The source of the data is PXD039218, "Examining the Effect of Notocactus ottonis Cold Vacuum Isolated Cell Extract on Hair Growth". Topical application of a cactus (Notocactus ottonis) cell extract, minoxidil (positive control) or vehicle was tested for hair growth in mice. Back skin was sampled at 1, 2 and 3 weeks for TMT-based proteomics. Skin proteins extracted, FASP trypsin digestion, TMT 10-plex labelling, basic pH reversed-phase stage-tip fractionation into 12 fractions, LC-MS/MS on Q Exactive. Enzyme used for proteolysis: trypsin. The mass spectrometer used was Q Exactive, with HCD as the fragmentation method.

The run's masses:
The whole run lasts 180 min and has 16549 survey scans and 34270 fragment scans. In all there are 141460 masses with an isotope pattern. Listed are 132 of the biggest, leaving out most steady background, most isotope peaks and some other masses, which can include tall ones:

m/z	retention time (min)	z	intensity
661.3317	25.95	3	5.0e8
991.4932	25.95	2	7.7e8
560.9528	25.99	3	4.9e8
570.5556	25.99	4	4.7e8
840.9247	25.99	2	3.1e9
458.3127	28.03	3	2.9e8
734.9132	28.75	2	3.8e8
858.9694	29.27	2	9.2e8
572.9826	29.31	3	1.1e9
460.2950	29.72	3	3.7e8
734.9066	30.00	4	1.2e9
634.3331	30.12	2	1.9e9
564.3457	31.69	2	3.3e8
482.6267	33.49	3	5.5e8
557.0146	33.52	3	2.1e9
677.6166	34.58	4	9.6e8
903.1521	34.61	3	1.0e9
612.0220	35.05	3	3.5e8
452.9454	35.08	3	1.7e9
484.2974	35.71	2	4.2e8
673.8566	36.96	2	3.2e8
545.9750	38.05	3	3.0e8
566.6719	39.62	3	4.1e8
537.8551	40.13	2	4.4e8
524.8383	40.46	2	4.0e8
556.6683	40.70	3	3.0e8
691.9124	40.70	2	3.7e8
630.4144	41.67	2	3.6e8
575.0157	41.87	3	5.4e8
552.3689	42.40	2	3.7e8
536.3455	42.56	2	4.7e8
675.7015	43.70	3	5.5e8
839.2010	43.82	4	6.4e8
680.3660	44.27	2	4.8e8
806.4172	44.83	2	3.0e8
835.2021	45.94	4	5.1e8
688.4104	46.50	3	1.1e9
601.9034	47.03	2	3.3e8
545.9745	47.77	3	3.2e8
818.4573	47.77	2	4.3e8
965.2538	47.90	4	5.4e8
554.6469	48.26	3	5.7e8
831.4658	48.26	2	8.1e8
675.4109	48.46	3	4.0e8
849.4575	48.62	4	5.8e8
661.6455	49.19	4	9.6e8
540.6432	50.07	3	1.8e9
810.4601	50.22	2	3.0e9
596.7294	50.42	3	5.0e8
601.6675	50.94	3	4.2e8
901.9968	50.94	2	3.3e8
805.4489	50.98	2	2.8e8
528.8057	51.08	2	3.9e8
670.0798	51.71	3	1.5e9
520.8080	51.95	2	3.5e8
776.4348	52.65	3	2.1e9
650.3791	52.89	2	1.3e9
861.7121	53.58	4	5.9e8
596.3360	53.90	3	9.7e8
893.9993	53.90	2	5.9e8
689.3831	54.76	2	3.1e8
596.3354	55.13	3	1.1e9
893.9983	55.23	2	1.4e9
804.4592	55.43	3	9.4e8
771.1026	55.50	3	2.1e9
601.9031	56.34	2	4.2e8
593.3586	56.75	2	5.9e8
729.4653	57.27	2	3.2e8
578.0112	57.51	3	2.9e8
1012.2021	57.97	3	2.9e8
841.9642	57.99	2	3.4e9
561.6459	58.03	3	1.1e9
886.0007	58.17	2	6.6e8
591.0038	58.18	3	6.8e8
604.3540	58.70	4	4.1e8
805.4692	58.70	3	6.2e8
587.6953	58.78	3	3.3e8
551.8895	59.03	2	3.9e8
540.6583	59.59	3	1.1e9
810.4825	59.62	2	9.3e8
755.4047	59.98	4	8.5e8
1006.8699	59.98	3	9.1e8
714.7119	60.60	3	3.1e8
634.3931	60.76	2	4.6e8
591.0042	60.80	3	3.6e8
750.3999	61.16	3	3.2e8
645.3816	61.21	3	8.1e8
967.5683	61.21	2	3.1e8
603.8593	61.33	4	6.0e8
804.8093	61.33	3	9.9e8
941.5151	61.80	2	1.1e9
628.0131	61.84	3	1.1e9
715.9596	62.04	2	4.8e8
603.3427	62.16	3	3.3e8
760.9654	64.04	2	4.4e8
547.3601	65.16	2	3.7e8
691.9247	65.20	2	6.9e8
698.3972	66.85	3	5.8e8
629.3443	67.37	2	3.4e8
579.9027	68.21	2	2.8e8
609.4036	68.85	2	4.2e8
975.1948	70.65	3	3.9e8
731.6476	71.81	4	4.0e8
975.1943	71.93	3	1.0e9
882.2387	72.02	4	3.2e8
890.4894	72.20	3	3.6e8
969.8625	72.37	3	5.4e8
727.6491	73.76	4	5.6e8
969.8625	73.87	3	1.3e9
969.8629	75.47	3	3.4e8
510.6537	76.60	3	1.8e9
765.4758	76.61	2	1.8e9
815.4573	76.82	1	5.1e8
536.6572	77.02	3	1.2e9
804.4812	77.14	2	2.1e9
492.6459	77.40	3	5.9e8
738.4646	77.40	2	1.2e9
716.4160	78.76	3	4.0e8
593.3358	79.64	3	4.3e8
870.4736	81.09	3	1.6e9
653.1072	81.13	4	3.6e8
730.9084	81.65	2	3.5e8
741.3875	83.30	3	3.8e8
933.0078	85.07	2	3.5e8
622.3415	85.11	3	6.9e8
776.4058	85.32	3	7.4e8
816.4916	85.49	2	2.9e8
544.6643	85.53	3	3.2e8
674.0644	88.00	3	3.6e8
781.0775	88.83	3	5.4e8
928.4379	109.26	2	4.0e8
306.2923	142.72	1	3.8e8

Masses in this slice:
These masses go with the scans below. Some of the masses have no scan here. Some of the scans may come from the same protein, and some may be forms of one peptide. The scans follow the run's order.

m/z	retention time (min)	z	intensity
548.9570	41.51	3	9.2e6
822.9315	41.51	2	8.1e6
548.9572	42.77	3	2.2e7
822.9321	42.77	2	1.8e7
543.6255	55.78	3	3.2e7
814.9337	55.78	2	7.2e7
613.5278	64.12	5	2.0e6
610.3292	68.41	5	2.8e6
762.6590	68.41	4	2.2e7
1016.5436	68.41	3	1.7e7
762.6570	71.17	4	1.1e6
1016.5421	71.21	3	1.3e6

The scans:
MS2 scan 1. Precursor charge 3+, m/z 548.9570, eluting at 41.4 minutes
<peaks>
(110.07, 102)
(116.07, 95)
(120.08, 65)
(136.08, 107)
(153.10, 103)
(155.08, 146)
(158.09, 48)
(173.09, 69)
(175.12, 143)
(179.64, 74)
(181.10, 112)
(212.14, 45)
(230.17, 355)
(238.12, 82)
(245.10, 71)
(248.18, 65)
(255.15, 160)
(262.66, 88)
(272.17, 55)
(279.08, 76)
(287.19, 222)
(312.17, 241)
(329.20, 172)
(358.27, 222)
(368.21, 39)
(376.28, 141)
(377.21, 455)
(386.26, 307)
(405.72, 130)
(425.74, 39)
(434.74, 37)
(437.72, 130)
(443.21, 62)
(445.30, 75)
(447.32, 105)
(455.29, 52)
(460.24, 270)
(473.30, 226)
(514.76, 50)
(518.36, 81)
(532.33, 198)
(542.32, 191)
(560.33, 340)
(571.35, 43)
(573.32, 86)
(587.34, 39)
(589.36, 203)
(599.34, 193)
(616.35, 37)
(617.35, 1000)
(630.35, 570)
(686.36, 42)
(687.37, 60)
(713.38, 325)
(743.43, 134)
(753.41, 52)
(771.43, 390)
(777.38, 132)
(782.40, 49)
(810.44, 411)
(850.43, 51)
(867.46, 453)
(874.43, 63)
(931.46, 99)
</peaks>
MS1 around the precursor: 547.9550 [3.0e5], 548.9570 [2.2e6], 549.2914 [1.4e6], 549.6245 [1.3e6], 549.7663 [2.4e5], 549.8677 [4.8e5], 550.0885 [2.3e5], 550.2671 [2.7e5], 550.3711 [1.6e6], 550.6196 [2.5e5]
Assignments:
* 175.12 = y1
* 272.17 = y2
* 329.20 = y3
* 460.24 = y4
* 573.32 = y5
* 630.35 = y6
* 777.38 = y7
* 874.43 = y8
* 437.72 = y8^2
* 931.46 = y9
* 514.76 = y10^2
* 287.19 = b1
* 386.26 = b2
* 473.30 = b3
* 560.33 = b4
* 617.35 = b5
* 771.43 = b7
* 158.09 = y1-NH3
* 255.15 = y2-NH3
* 312.17 = y3-NH3
* 443.21 = y4-NH3
* 713.38 = y7-CH4SO
* 810.44 = y8-CH4SO
* 405.72 = y8-CH4SO^2
* 867.46 = y9-CH4SO
* 455.29 = b3-H2O
* 542.32 = b4-H2O
* 599.34 = b5-H2O
* 753.41 = b7-H2O
* 358.27 = a2
* 445.30 = a3
* 532.33 = a4
* 589.36 = a5
* 743.43 = a7
* 155.08 = GP internal
* 245.10 = PM(ox) internal
* 230.17 = cleaved tag
Likeliest peptide: (tmt)-GVSSGPGPM(ox)GLMGPR (confidence 0.99)
From: Collagen alpha-2(I) chain (Col1a2, Q01149, Mus musculus)

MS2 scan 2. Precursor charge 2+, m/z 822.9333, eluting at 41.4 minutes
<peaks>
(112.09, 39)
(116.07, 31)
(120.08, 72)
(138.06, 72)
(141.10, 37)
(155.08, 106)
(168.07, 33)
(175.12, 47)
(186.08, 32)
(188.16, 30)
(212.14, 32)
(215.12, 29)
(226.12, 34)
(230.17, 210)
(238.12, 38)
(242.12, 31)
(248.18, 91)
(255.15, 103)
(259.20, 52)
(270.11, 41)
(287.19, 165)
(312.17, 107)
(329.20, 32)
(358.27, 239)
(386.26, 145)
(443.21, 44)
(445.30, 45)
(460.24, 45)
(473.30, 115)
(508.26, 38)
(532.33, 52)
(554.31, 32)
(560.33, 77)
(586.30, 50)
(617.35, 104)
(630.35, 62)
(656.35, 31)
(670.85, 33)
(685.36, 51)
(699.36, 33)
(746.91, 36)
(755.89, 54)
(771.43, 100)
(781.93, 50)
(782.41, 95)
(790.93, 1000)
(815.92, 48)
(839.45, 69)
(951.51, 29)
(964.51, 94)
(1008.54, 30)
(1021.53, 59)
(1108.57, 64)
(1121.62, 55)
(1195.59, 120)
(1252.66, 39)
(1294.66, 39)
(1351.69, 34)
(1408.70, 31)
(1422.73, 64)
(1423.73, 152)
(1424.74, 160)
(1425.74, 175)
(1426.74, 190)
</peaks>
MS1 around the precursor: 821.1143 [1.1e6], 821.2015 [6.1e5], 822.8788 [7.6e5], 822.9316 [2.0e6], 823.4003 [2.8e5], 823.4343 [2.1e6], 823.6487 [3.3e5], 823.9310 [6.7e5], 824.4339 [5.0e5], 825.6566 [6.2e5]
The same neutral mass as scan 1, at another charge and at about the same time. Shared peaks include scan 1's b3, b4, b5, b7, y1, y3, y4 and y6.
Assignments:
* 175.12 = y1
* 329.20 = y3
* 460.24 = y4
* 630.35 = y6
* 287.19 = b1
* 386.26 = b2
* 473.30 = b3
* 560.33 = b4
* 617.35 = b5
* 771.43 = b7
* 255.15 = y2-NH3
* 312.17 = y3-NH3
* 443.21 = y4-NH3
* 964.51 = y10-CH4SO
* 1021.53 = y11-CH4SO
* 1108.57 = y12-CH4SO
* 1195.59 = y13-CH4SO
* 1008.54 = b10-CH4SO
* 259.20 = a1
* 358.27 = a2
* 445.30 = a3
* 532.33 = a4
* 790.93 = prec-CH4SO^2
* 242.12 = SGP internal
* 112.09 = imm R-NH3
* 230.17 = cleaved tag
Likeliest peptide: (tmt)-GVSSGPGPM(ox)GLMGPR (confidence 0.99)
From: Collagen alpha-2(I) chain (Col1a2, Q01149, Mus musculus)

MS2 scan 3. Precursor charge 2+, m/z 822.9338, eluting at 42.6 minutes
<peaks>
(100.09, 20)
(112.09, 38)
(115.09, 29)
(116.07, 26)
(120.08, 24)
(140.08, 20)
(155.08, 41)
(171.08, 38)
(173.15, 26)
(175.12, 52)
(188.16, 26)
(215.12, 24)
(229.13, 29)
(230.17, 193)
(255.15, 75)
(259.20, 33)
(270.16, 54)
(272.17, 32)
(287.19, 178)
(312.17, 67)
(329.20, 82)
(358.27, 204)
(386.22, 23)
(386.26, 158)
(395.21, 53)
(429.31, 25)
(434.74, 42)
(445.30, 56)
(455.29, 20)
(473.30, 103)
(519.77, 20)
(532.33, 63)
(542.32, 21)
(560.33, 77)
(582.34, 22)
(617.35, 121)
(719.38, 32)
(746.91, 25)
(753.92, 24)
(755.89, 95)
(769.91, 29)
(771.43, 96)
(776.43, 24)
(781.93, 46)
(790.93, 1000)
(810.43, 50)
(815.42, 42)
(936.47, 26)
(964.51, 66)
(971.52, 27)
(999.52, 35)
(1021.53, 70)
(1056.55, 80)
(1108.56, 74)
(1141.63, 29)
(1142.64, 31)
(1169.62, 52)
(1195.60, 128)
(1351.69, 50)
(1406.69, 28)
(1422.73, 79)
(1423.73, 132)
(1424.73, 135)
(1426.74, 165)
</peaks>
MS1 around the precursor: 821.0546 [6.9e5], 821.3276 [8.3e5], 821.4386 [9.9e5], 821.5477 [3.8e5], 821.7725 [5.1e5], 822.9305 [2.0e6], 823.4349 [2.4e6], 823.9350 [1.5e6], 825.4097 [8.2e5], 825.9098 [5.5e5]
Same precursor as scan 2. A modification may sit on another residue here, which would move the fragments between the two sites. The peaks in common include that scan's b1, b2, b3, b4, b5, b7, y1 and y3.
Assignments:
* 175.12 = y1
* 272.17 = y2
* 329.20 = y3
* 287.19 = b1
* 386.26 = b2
* 473.30 = b3
* 560.33 = b4
* 617.35 = b5
* 771.43 = b7
* 999.52 = b9
* 1056.55 = b10
* 1169.62 = b11
* 255.15 = y2-NH3
* 312.17 = y3-NH3
* 582.34 = y6-CH4SO
* 810.43 = y8-CH4SO
* 964.51 = y10-CH4SO
* 1021.53 = y11-CH4SO
* 1108.56 = y12-CH4SO
* 1195.60 = y13-CH4SO
* 455.29 = b3-H2O
* 542.32 = b4-H2O
* 259.20 = a1
* 358.27 = a2
* 445.30 = a3
* 532.33 = a4
* 971.52 = a9
* 1141.63 = a11
* 790.93 = prec-CH4SO^2
* 112.09 = imm R-NH3
* 230.17 = cleaved tag
* 1142.64 = a11 13C
Likeliest peptide: (tmt)-GVSSGPGPMGLM(ox)GPR (confidence 0.99)
From: Collagen alpha-2(I) chain (Col1a2, Q01149, Mus musculus)

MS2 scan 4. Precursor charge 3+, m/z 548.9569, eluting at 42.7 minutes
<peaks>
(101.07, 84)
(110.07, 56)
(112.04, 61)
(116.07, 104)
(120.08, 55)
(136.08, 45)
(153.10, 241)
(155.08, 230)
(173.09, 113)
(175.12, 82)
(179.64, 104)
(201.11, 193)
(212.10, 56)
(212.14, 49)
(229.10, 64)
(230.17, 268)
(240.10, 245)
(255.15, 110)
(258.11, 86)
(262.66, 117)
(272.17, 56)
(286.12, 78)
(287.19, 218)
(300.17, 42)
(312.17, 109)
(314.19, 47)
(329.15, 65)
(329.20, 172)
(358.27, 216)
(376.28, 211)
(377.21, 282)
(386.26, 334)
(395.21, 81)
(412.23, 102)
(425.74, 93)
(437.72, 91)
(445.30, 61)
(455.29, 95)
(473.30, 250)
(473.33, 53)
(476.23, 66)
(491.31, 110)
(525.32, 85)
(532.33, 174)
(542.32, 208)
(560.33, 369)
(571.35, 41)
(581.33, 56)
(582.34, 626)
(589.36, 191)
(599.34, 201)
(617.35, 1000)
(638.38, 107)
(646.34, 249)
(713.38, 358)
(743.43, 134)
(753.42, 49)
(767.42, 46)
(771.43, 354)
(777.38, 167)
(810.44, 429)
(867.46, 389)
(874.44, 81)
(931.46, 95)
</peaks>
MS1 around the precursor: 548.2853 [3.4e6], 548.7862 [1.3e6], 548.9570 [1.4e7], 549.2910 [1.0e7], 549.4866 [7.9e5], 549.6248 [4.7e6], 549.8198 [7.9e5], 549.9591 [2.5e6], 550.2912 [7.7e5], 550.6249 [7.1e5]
The same precursor as scan 1. A modification may sit on another residue here, which would move the fragments between the two sites. The peaks in common include scan 1's b7, y1, y2, y3, y7, y8, y8^2 and y9.
Assignments:
* 175.12 = y1
* 272.17 = y2
* 329.20 = y3
* 476.23 = y4
* 646.34 = y6
* 777.38 = y7
* 874.44 = y8
* 437.72 = y8^2
* 931.46 = y9
* 287.19 = b1
* 386.26 = b2
* 473.30 = b3
* 560.33 = b4
* 617.35 = b5
* 771.43 = b7
* 255.15 = y2-NH3
* 312.17 = y3-NH3
* 412.23 = y4-CH4SO
* 525.32 = y5-CH4SO
* 582.34 = y6-CH4SO
* 713.38 = y7-CH4SO
* 810.44 = y8-CH4SO
* 867.46 = y9-CH4SO
* 455.29 = b3-H2O
* 542.32 = b4-H2O
* 599.34 = b5-H2O
* 753.42 = b7-H2O
* 358.27 = a2
* 445.30 = a3
* 532.33 = a4
* 589.36 = a5
* 743.43 = a7
* 155.08 = GP internal
* 201.11 = PM-CO internal
* 212.10 = GPG internal
* 229.10 = PM internal
* 286.12 = GPM internal
* 329.15 = SSGP internal
* 230.17 = cleaved tag
Likeliest peptide: (tmt)-GVSSGPGPMGLM(ox)GPR (confidence 0.99)
From: Collagen alpha-2(I) chain (Col1a2, Q01149, Mus musculus)

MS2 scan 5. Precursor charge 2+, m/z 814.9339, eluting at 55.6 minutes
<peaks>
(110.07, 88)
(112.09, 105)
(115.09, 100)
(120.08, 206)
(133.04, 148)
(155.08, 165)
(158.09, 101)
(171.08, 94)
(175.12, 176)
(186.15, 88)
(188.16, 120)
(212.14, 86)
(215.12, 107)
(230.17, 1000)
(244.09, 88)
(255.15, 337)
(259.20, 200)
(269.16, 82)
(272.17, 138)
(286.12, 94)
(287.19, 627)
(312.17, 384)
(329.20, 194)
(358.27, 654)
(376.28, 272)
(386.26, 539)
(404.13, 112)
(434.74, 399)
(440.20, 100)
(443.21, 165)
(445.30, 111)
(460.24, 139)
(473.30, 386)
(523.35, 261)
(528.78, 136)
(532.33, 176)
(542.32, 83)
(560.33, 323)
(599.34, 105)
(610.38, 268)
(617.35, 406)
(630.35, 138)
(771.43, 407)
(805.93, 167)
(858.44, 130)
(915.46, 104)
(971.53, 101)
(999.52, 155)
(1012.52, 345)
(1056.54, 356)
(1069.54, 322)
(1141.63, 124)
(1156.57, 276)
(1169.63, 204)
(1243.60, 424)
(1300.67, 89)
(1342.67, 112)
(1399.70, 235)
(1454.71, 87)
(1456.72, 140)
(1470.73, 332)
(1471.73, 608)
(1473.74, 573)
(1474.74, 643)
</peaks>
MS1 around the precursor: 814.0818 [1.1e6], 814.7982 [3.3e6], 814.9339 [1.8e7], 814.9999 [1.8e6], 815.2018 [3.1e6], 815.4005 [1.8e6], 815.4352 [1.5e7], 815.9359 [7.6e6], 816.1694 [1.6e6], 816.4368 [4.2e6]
Against scan 4, this peptide measures about 16.00 Da lighter. Shared peaks include that scan's b2, b3, b4, b5, b7, y1, y2 and y3. Shifted by that mass: scan 4's y4 to 460.24, y6 to 630.35, y8 to 858.44, y9 to 915.46.
Assignments:
* 175.12 = y1
* 272.17 = y2
* 329.20 = y3
* 460.24 = y4
* 630.35 = y6
* 858.44 = y8
* 915.46 = y9
* 1012.52 = y10
* 1069.54 = y11
* 1156.57 = y12
* 1243.60 = y13
* 1342.67 = y14
* 287.19 = b1
* 386.26 = b2
* 473.30 = b3
* 560.33 = b4
* 617.35 = b5
* 771.43 = b7
* 999.52 = b9
* 1056.54 = b10
* 1169.63 = b11
* 1300.67 = b12
* 158.09 = y1-NH3
* 255.15 = y2-NH3
* 312.17 = y3-NH3
* 443.21 = y4-NH3
* 542.32 = b4-H2O
* 599.34 = b5-H2O
* 259.20 = a1
* 358.27 = a2
* 445.30 = a3
* 532.33 = a4
* 971.53 = a9
* 1141.63 = a11
* 805.93 = prec-H2O^2
* 155.08 = GP internal
* 286.12 = GPM internal
* 440.20 = PGPMG internal
* 112.09 = imm R-NH3
* 230.17 = cleaved tag
Likeliest peptide: (tmt)-GVSSGPGPMGLMGPR (confidence 0.99)
From: Collagen alpha-2(I) chain (Col1a2, Q01149, Mus musculus)

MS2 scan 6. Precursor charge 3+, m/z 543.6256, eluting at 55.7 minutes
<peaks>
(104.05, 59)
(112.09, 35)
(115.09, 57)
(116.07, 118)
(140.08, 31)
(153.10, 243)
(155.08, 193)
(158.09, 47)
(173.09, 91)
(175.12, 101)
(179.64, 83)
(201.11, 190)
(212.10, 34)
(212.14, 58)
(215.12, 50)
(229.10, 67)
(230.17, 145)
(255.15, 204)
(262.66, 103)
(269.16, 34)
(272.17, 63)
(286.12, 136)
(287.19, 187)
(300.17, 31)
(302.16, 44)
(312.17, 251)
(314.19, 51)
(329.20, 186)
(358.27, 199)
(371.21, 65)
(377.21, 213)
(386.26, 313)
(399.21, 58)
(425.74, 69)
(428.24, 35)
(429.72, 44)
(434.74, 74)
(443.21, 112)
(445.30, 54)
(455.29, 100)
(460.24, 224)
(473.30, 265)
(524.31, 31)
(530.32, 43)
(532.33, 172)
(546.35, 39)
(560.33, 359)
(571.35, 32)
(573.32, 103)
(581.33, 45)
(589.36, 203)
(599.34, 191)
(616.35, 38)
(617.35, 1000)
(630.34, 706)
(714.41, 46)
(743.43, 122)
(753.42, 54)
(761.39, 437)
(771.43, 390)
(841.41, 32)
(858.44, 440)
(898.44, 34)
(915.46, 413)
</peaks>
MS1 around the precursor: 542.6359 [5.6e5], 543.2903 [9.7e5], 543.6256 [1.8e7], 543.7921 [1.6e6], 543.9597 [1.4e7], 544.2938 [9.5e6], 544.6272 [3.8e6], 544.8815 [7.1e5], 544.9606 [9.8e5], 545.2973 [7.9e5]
The same neutral mass as scan 5, in a different charge state and at about the same time. Shared peaks include scan 5's b7, y1, y2, y3, y4, y6, y8 and y9.
Assignments:
* 175.12 = y1
* 272.17 = y2
* 329.20 = y3
* 460.24 = y4
* 573.32 = y5
* 630.34 = y6
* 761.39 = y7
* 858.44 = y8
* 429.72 = y8^2
* 915.46 = y9
* 287.19 = b1
* 386.26 = b2
* 473.30 = b3
* 560.33 = b4
* 617.35 = b5
* 714.41 = b6
* 771.43 = b7
* 158.09 = y1-NH3
* 255.15 = y2-NH3
* 312.17 = y3-NH3
* 443.21 = y4-NH3
* 841.41 = y8-NH3
* 898.44 = y9-NH3
* 455.29 = b3-H2O
* 599.34 = b5-H2O
* 753.42 = b7-H2O
* 358.27 = a2
* 445.30 = a3
* 532.33 = a4
* 589.36 = a5
* 743.43 = a7
* 155.08 = GP internal
* 201.11 = PM-CO internal
* 212.10 = GPG internal
* 229.10 = PM internal
* 286.12 = GPM internal
* 302.16 = MGL internal
* 399.21 = PMGL internal
* 104.05 = imm M
* 112.09 = imm R-NH3
* 230.17 = cleaved tag
Likeliest peptide: (tmt)-GVSSGPGPMGLMGPR (confidence 0.99)
From: Collagen alpha-2(I) chain (Col1a2, Q01149, Mus musculus)

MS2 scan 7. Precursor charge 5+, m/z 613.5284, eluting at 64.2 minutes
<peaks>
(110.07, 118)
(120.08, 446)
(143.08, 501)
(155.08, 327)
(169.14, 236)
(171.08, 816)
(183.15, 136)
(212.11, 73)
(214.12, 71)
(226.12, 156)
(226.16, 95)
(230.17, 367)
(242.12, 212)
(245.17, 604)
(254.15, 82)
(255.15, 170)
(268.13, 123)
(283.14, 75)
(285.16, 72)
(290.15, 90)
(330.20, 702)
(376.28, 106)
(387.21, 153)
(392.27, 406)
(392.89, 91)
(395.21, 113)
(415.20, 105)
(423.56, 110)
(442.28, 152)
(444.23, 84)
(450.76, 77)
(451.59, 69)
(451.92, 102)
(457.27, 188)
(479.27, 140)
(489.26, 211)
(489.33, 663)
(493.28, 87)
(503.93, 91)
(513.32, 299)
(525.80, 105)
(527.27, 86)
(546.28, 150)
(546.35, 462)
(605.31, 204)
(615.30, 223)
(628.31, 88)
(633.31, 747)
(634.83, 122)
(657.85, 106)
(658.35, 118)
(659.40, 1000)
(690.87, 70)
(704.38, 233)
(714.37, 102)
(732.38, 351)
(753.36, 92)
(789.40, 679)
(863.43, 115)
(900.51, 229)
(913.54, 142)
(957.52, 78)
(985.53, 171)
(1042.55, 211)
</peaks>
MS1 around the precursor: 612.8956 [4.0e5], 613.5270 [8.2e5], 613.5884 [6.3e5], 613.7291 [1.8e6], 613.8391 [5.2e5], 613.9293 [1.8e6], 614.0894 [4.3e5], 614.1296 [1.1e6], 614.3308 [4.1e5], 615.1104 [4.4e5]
Assignments:
* 376.28 = y1
* 489.33 = y2
* 245.17 = y2^2
* 546.35 = y3
* 659.40 = y4
* 330.20 = y4^2
* 900.51 = y7
* 450.76 = y7^2
* 657.85 = y11^2
* 489.26 = b3
* 546.28 = b4
* 633.31 = b5
* 732.38 = b6
* 789.40 = b7
* 985.53 = b9
* 1042.55 = b10
* 615.30 = b5-H2O
* 714.37 = b6-H2O
* 605.31 = a5
* 704.38 = a6
* 957.52 = a9
* 143.08 = P(ox)G-CO internal
* 155.08 = GP internal
* 171.08 = P(ox)G internal
* 226.12 = GPA internal
* 242.12 = P(ox)GA internal
* 254.15 = VGP internal
* 268.13 = GPP(ox) internal
* 283.14 = GPAG internal
* 415.20 = PP(ox)GF internal
* 479.27 = PVGPAG internal
* 493.28 = PAGPIG internal
* 120.08 = imm F
* 230.17 = cleaved tag
* 658.35 = y11^2 13C
Likeliest peptide: (tmt)-GSDGSVGPVGPAGPIGSAGPP(ox)GFP(ox)GAP(ox)GP(ox)K(tmt) (confidence 0.35)
From: Collagen alpha-2(I) chain (Col1a2, Q01149, Mus musculus), if the peptide is right

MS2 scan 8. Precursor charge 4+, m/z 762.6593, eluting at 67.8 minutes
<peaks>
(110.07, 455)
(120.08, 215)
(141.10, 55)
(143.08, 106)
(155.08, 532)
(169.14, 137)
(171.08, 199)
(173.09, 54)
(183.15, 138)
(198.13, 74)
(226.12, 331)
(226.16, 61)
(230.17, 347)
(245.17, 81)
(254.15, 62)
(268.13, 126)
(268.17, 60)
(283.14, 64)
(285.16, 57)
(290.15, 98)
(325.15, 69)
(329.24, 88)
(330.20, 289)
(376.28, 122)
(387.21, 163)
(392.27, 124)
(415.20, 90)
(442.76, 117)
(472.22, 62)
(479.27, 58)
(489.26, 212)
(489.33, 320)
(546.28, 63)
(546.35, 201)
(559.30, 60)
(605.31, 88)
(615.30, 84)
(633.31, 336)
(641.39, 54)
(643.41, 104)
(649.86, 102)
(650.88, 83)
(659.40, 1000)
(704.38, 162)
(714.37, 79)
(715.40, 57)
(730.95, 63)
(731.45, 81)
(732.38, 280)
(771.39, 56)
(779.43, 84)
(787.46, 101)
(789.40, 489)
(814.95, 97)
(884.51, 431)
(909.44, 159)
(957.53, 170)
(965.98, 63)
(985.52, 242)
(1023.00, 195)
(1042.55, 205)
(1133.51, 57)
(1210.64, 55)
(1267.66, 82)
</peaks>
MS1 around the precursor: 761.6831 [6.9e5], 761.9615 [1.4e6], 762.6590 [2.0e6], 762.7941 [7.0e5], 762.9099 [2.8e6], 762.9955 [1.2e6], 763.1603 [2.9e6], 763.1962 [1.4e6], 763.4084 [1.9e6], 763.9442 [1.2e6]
Assignments:
* 376.28 = y1
* 489.33 = y2
* 245.17 = y2^2
* 546.35 = y3
* 659.40 = y4
* 330.20 = y4^2
* 787.46 = y6
* 884.51 = y7
* 442.76 = y7^2
* 649.86 = y11^2
* 489.26 = b3
* 546.28 = b4
* 633.31 = b5
* 732.38 = b6
* 789.40 = b7
* 985.52 = b9
* 1042.55 = b10
* 1210.64 = b12
* 1267.66 = b13
* 641.39 = y4-H2O
* 615.30 = b5-H2O
* 714.37 = b6-H2O
* 771.39 = b7-H2O
* 605.31 = a5
* 704.38 = a6
* 957.53 = a9
* 143.08 = P(ox)G-CO internal
* 155.08 = GP internal
* 171.08 = P(ox)G internal
* 226.12 = GPA internal
* 254.15 = VGP internal
* 268.13 = GPP(ox) internal
* 268.17 = GPI internal
* 283.14 = GPAG internal
* 325.15 = GPP(ox)G internal
* 415.20 = PP(ox)GF internal
* 472.22 = P(ox)GFPG internal
* 479.27 = PVGPAG internal
* 120.08 = imm F
* 230.17 = cleaved tag
Likeliest peptide: (tmt)-GSDGSVGPVGPAGPIGSAGPP(ox)GFPGAP(ox)GP(ox)K(tmt) (confidence 0.65)
From: Collagen alpha-2(I) chain (Col1a2, Q01149, Mus musculus), if the peptide is right

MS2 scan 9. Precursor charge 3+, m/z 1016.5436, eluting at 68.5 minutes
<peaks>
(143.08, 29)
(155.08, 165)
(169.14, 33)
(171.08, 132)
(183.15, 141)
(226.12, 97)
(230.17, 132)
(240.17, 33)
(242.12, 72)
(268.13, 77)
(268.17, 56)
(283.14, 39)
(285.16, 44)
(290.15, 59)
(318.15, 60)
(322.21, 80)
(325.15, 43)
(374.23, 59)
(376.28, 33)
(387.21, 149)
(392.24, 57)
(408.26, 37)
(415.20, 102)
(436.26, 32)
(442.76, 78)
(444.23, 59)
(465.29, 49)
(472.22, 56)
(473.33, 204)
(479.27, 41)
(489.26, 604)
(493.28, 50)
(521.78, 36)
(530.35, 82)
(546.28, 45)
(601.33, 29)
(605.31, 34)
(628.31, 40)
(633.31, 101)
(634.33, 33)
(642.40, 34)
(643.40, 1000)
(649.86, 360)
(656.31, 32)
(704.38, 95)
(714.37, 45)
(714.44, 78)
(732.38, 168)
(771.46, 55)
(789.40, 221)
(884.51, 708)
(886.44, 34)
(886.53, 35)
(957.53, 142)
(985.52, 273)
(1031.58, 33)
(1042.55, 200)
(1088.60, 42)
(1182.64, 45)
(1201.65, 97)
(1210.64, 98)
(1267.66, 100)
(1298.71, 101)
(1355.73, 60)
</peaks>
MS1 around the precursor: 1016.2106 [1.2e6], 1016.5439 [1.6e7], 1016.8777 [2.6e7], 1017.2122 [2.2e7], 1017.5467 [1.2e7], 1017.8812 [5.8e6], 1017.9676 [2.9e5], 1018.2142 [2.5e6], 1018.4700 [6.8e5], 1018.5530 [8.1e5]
Assignments:
* 376.28 = y1
* 473.33 = y2
* 530.35 = y3
* 643.40 = y4
* 322.21 = y4^2
* 714.44 = y5
* 771.46 = y6
* 884.51 = y7
* 442.76 = y7^2
* 1031.58 = y8
* 1088.60 = y9
* 1201.65 = y10
* 601.33 = y10^2
* 1298.71 = y11
* 649.86 = y11^2
* 1355.73 = y12
* 374.23 = b2
* 489.26 = b3
* 546.28 = b4
* 633.31 = b5
* 732.38 = b6
* 789.40 = b7
* 985.52 = b9
* 1042.55 = b10
* 1210.64 = b12
* 1267.66 = b13
* 714.37 = b6-H2O
* 605.31 = a5
* 704.38 = a6
* 957.53 = a9
* 1182.64 = a12
* 143.08 = P(ox)G-CO internal
* 155.08 = GP internal
* 171.08 = P(ox)G internal
* 226.12 = GPA internal
* 242.12 = P(ox)GA internal
* 268.13 = GPP(ox) internal
* 268.17 = GPI internal
* 283.14 = GPAG internal
* 318.15 = P(ox)GF internal
* 325.15 = GPP(ox)G internal
* 415.20 = PP(ox)GF internal
* 436.26 = PAGPI internal
* 479.27 = PVGPAG internal
* 493.28 = PAGPIG internal
* 230.17 = cleaved tag
Likeliest peptide: (tmt)-GSDGSVGPVGPAGPIGSAGPP(ox)GFP(ox)GAP(ox)GPK(tmt) (confidence 0.90)
From: Collagen alpha-2(I) chain (Col1a2, Q01149, Mus musculus)

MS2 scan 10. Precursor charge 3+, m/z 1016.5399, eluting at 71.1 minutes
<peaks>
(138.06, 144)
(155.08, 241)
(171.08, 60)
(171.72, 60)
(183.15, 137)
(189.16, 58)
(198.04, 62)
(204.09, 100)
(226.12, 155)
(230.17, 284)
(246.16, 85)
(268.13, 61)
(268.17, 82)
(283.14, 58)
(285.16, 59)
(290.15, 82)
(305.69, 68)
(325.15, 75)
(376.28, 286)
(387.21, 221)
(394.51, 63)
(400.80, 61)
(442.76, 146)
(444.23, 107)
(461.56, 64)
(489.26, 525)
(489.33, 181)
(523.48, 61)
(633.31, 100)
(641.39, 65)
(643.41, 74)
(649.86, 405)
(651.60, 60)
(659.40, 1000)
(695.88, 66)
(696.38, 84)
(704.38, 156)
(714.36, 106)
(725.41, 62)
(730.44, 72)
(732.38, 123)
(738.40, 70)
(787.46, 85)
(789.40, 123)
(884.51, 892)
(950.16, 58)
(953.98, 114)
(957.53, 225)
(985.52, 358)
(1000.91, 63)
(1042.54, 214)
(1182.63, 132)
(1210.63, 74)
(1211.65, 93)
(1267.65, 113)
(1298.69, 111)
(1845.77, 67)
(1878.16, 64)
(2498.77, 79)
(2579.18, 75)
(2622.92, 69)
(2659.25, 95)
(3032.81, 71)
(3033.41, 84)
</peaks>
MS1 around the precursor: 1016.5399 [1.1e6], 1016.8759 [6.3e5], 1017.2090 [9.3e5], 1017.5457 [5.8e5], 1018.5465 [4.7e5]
Same precursor as scan 9, but 3 min later. A modification may sit on another residue here, which would move the fragments between the two sites. The peaks in common include that scan's b10, b12, b13, y1, y7, y7^2, y11 and y11^2.
Assignments:
* 376.28 = y1
* 489.33 = y2
* 659.40 = y4
* 730.44 = y5
* 787.46 = y6
* 884.51 = y7
* 442.76 = y7^2
* 1298.69 = y11
* 649.86 = y11^2
* 489.26 = b3
* 633.31 = b5
* 732.38 = b6
* 789.40 = b7
* 985.52 = b9
* 1042.54 = b10
* 1210.63 = b12
* 1267.65 = b13
* 641.39 = y4-H2O
* 714.36 = b6-H2O
* 704.38 = a6
* 957.53 = a9
* 155.08 = GP internal
* 171.08 = P(ox)G internal
* 226.12 = GPA internal
* 268.13 = GPP(ox) internal
* 268.17 = GPI internal
* 283.14 = GPAG internal
* 325.15 = GPP(ox)G internal
* 230.17 = cleaved tag
Likeliest peptide: (tmt)-GSDGSVGPVGPAGPIGSAGPP(ox)GFPGAP(ox)GP(ox)K(tmt) (confidence 0.70)
From: Collagen alpha-2(I) chain (Col1a2, Q01149, Mus musculus), if the peptide is right

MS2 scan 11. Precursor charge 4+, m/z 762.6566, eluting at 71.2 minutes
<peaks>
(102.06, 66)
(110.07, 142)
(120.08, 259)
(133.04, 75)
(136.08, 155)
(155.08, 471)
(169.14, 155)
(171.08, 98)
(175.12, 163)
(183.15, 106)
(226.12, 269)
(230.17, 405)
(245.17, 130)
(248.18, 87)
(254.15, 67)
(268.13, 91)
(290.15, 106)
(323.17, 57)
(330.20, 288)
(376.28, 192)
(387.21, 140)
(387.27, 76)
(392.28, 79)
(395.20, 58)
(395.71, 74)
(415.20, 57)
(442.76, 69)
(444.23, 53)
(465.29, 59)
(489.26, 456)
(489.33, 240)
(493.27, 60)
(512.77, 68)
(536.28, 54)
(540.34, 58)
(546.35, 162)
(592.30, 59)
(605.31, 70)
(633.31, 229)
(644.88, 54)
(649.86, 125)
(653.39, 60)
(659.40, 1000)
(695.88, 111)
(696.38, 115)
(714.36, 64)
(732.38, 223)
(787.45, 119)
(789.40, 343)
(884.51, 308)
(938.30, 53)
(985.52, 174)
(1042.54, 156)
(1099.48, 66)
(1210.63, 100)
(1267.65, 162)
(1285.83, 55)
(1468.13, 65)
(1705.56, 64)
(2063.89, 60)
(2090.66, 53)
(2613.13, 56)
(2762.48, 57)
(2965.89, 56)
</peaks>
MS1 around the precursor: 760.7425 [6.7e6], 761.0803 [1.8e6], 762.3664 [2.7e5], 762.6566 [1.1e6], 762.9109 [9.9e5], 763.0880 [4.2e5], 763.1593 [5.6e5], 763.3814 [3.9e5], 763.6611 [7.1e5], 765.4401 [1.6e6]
Same neutral mass as scan 9, in a different charge state, but 3 min later. A modification may sit on another residue here, which would move the fragments between the two sites. The peaks in common include that scan's b9, b10, b12, b13, y1, y7, y7^2 and y11^2.
Assignments:
* 376.28 = y1
* 489.33 = y2
* 245.17 = y2^2
* 546.35 = y3
* 659.40 = y4
* 330.20 = y4^2
* 787.45 = y6
* 884.51 = y7
* 442.76 = y7^2
* 649.86 = y11^2
* 489.26 = b3
* 633.31 = b5
* 732.38 = b6
* 789.40 = b7
* 985.52 = b9
* 1042.54 = b10
* 1210.63 = b12
* 1267.65 = b13
* 714.36 = b6-H2O
* 605.31 = a5
* 155.08 = GP internal
* 171.08 = P(ox)G internal
* 226.12 = GPA internal
* 254.15 = VGP internal
* 268.13 = GPP(ox) internal
* 323.17 = PAGP internal
* 415.20 = PP(ox)GF internal
* 120.08 = imm F
* 230.17 = cleaved tag
Likeliest peptide: (tmt)-GSDGSVGPVGPAGPIGSAGPP(ox)GFPGAP(ox)GP(ox)K(tmt) (confidence 0.70)
From: Collagen alpha-2(I) chain (Col1a2, Q01149, Mus musculus), if the peptide is right

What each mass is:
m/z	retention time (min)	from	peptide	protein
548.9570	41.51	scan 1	(tmt)-GVSSGPGPM(ox)GLMGPR	Col1a2
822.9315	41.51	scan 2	(tmt)-GVSSGPGPM(ox)GLMGPR	Col1a2
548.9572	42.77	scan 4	(tmt)-GVSSGPGPMGLM(ox)GPR	Col1a2
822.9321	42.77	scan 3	(tmt)-GVSSGPGPMGLM(ox)GPR	Col1a2
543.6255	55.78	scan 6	(tmt)-GVSSGPGPMGLMGPR	Col1a2
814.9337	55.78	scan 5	(tmt)-GVSSGPGPMGLMGPR	Col1a2
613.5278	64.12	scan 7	(tmt)-GSDGSVGPVGPAGPIGSAGPP(ox)GFP(ox)GAP(ox)GP(ox)K(tmt) (only a guess)	Col1a2, if the peptide is right
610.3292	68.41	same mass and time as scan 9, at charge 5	(tmt)-GSDGSVGPVGPAGPIGSAGPP(ox)GFP(ox)GAP(ox)GPK(tmt)	Col1a2
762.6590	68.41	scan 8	(tmt)-GSDGSVGPVGPAGPIGSAGPP(ox)GFPGAP(ox)GP(ox)K(tmt) (uncertain)	Col1a2, if the peptide is right
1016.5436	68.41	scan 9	(tmt)-GSDGSVGPVGPAGPIGSAGPP(ox)GFP(ox)GAP(ox)GPK(tmt)	Col1a2
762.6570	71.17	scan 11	(tmt)-GSDGSVGPVGPAGPIGSAGPP(ox)GFPGAP(ox)GP(ox)K(tmt) (uncertain)	Col1a2, if the peptide is right
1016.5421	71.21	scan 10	(tmt)-GSDGSVGPVGPAGPIGSAGPP(ox)GFPGAP(ox)GP(ox)K(tmt) (uncertain)	Col1a2, if the peptide is right

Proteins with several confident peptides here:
- Scans 1, 2, 3, 4, 5, 6 and 9: 2 peptides of Collagen alpha-2(I) chain (Col1a2, Q01149, Mus musculus). These scans cover residues 91-105 and 241-270 of its 1372 residues. Scans 7, 8, 10 and 11 may belong here too.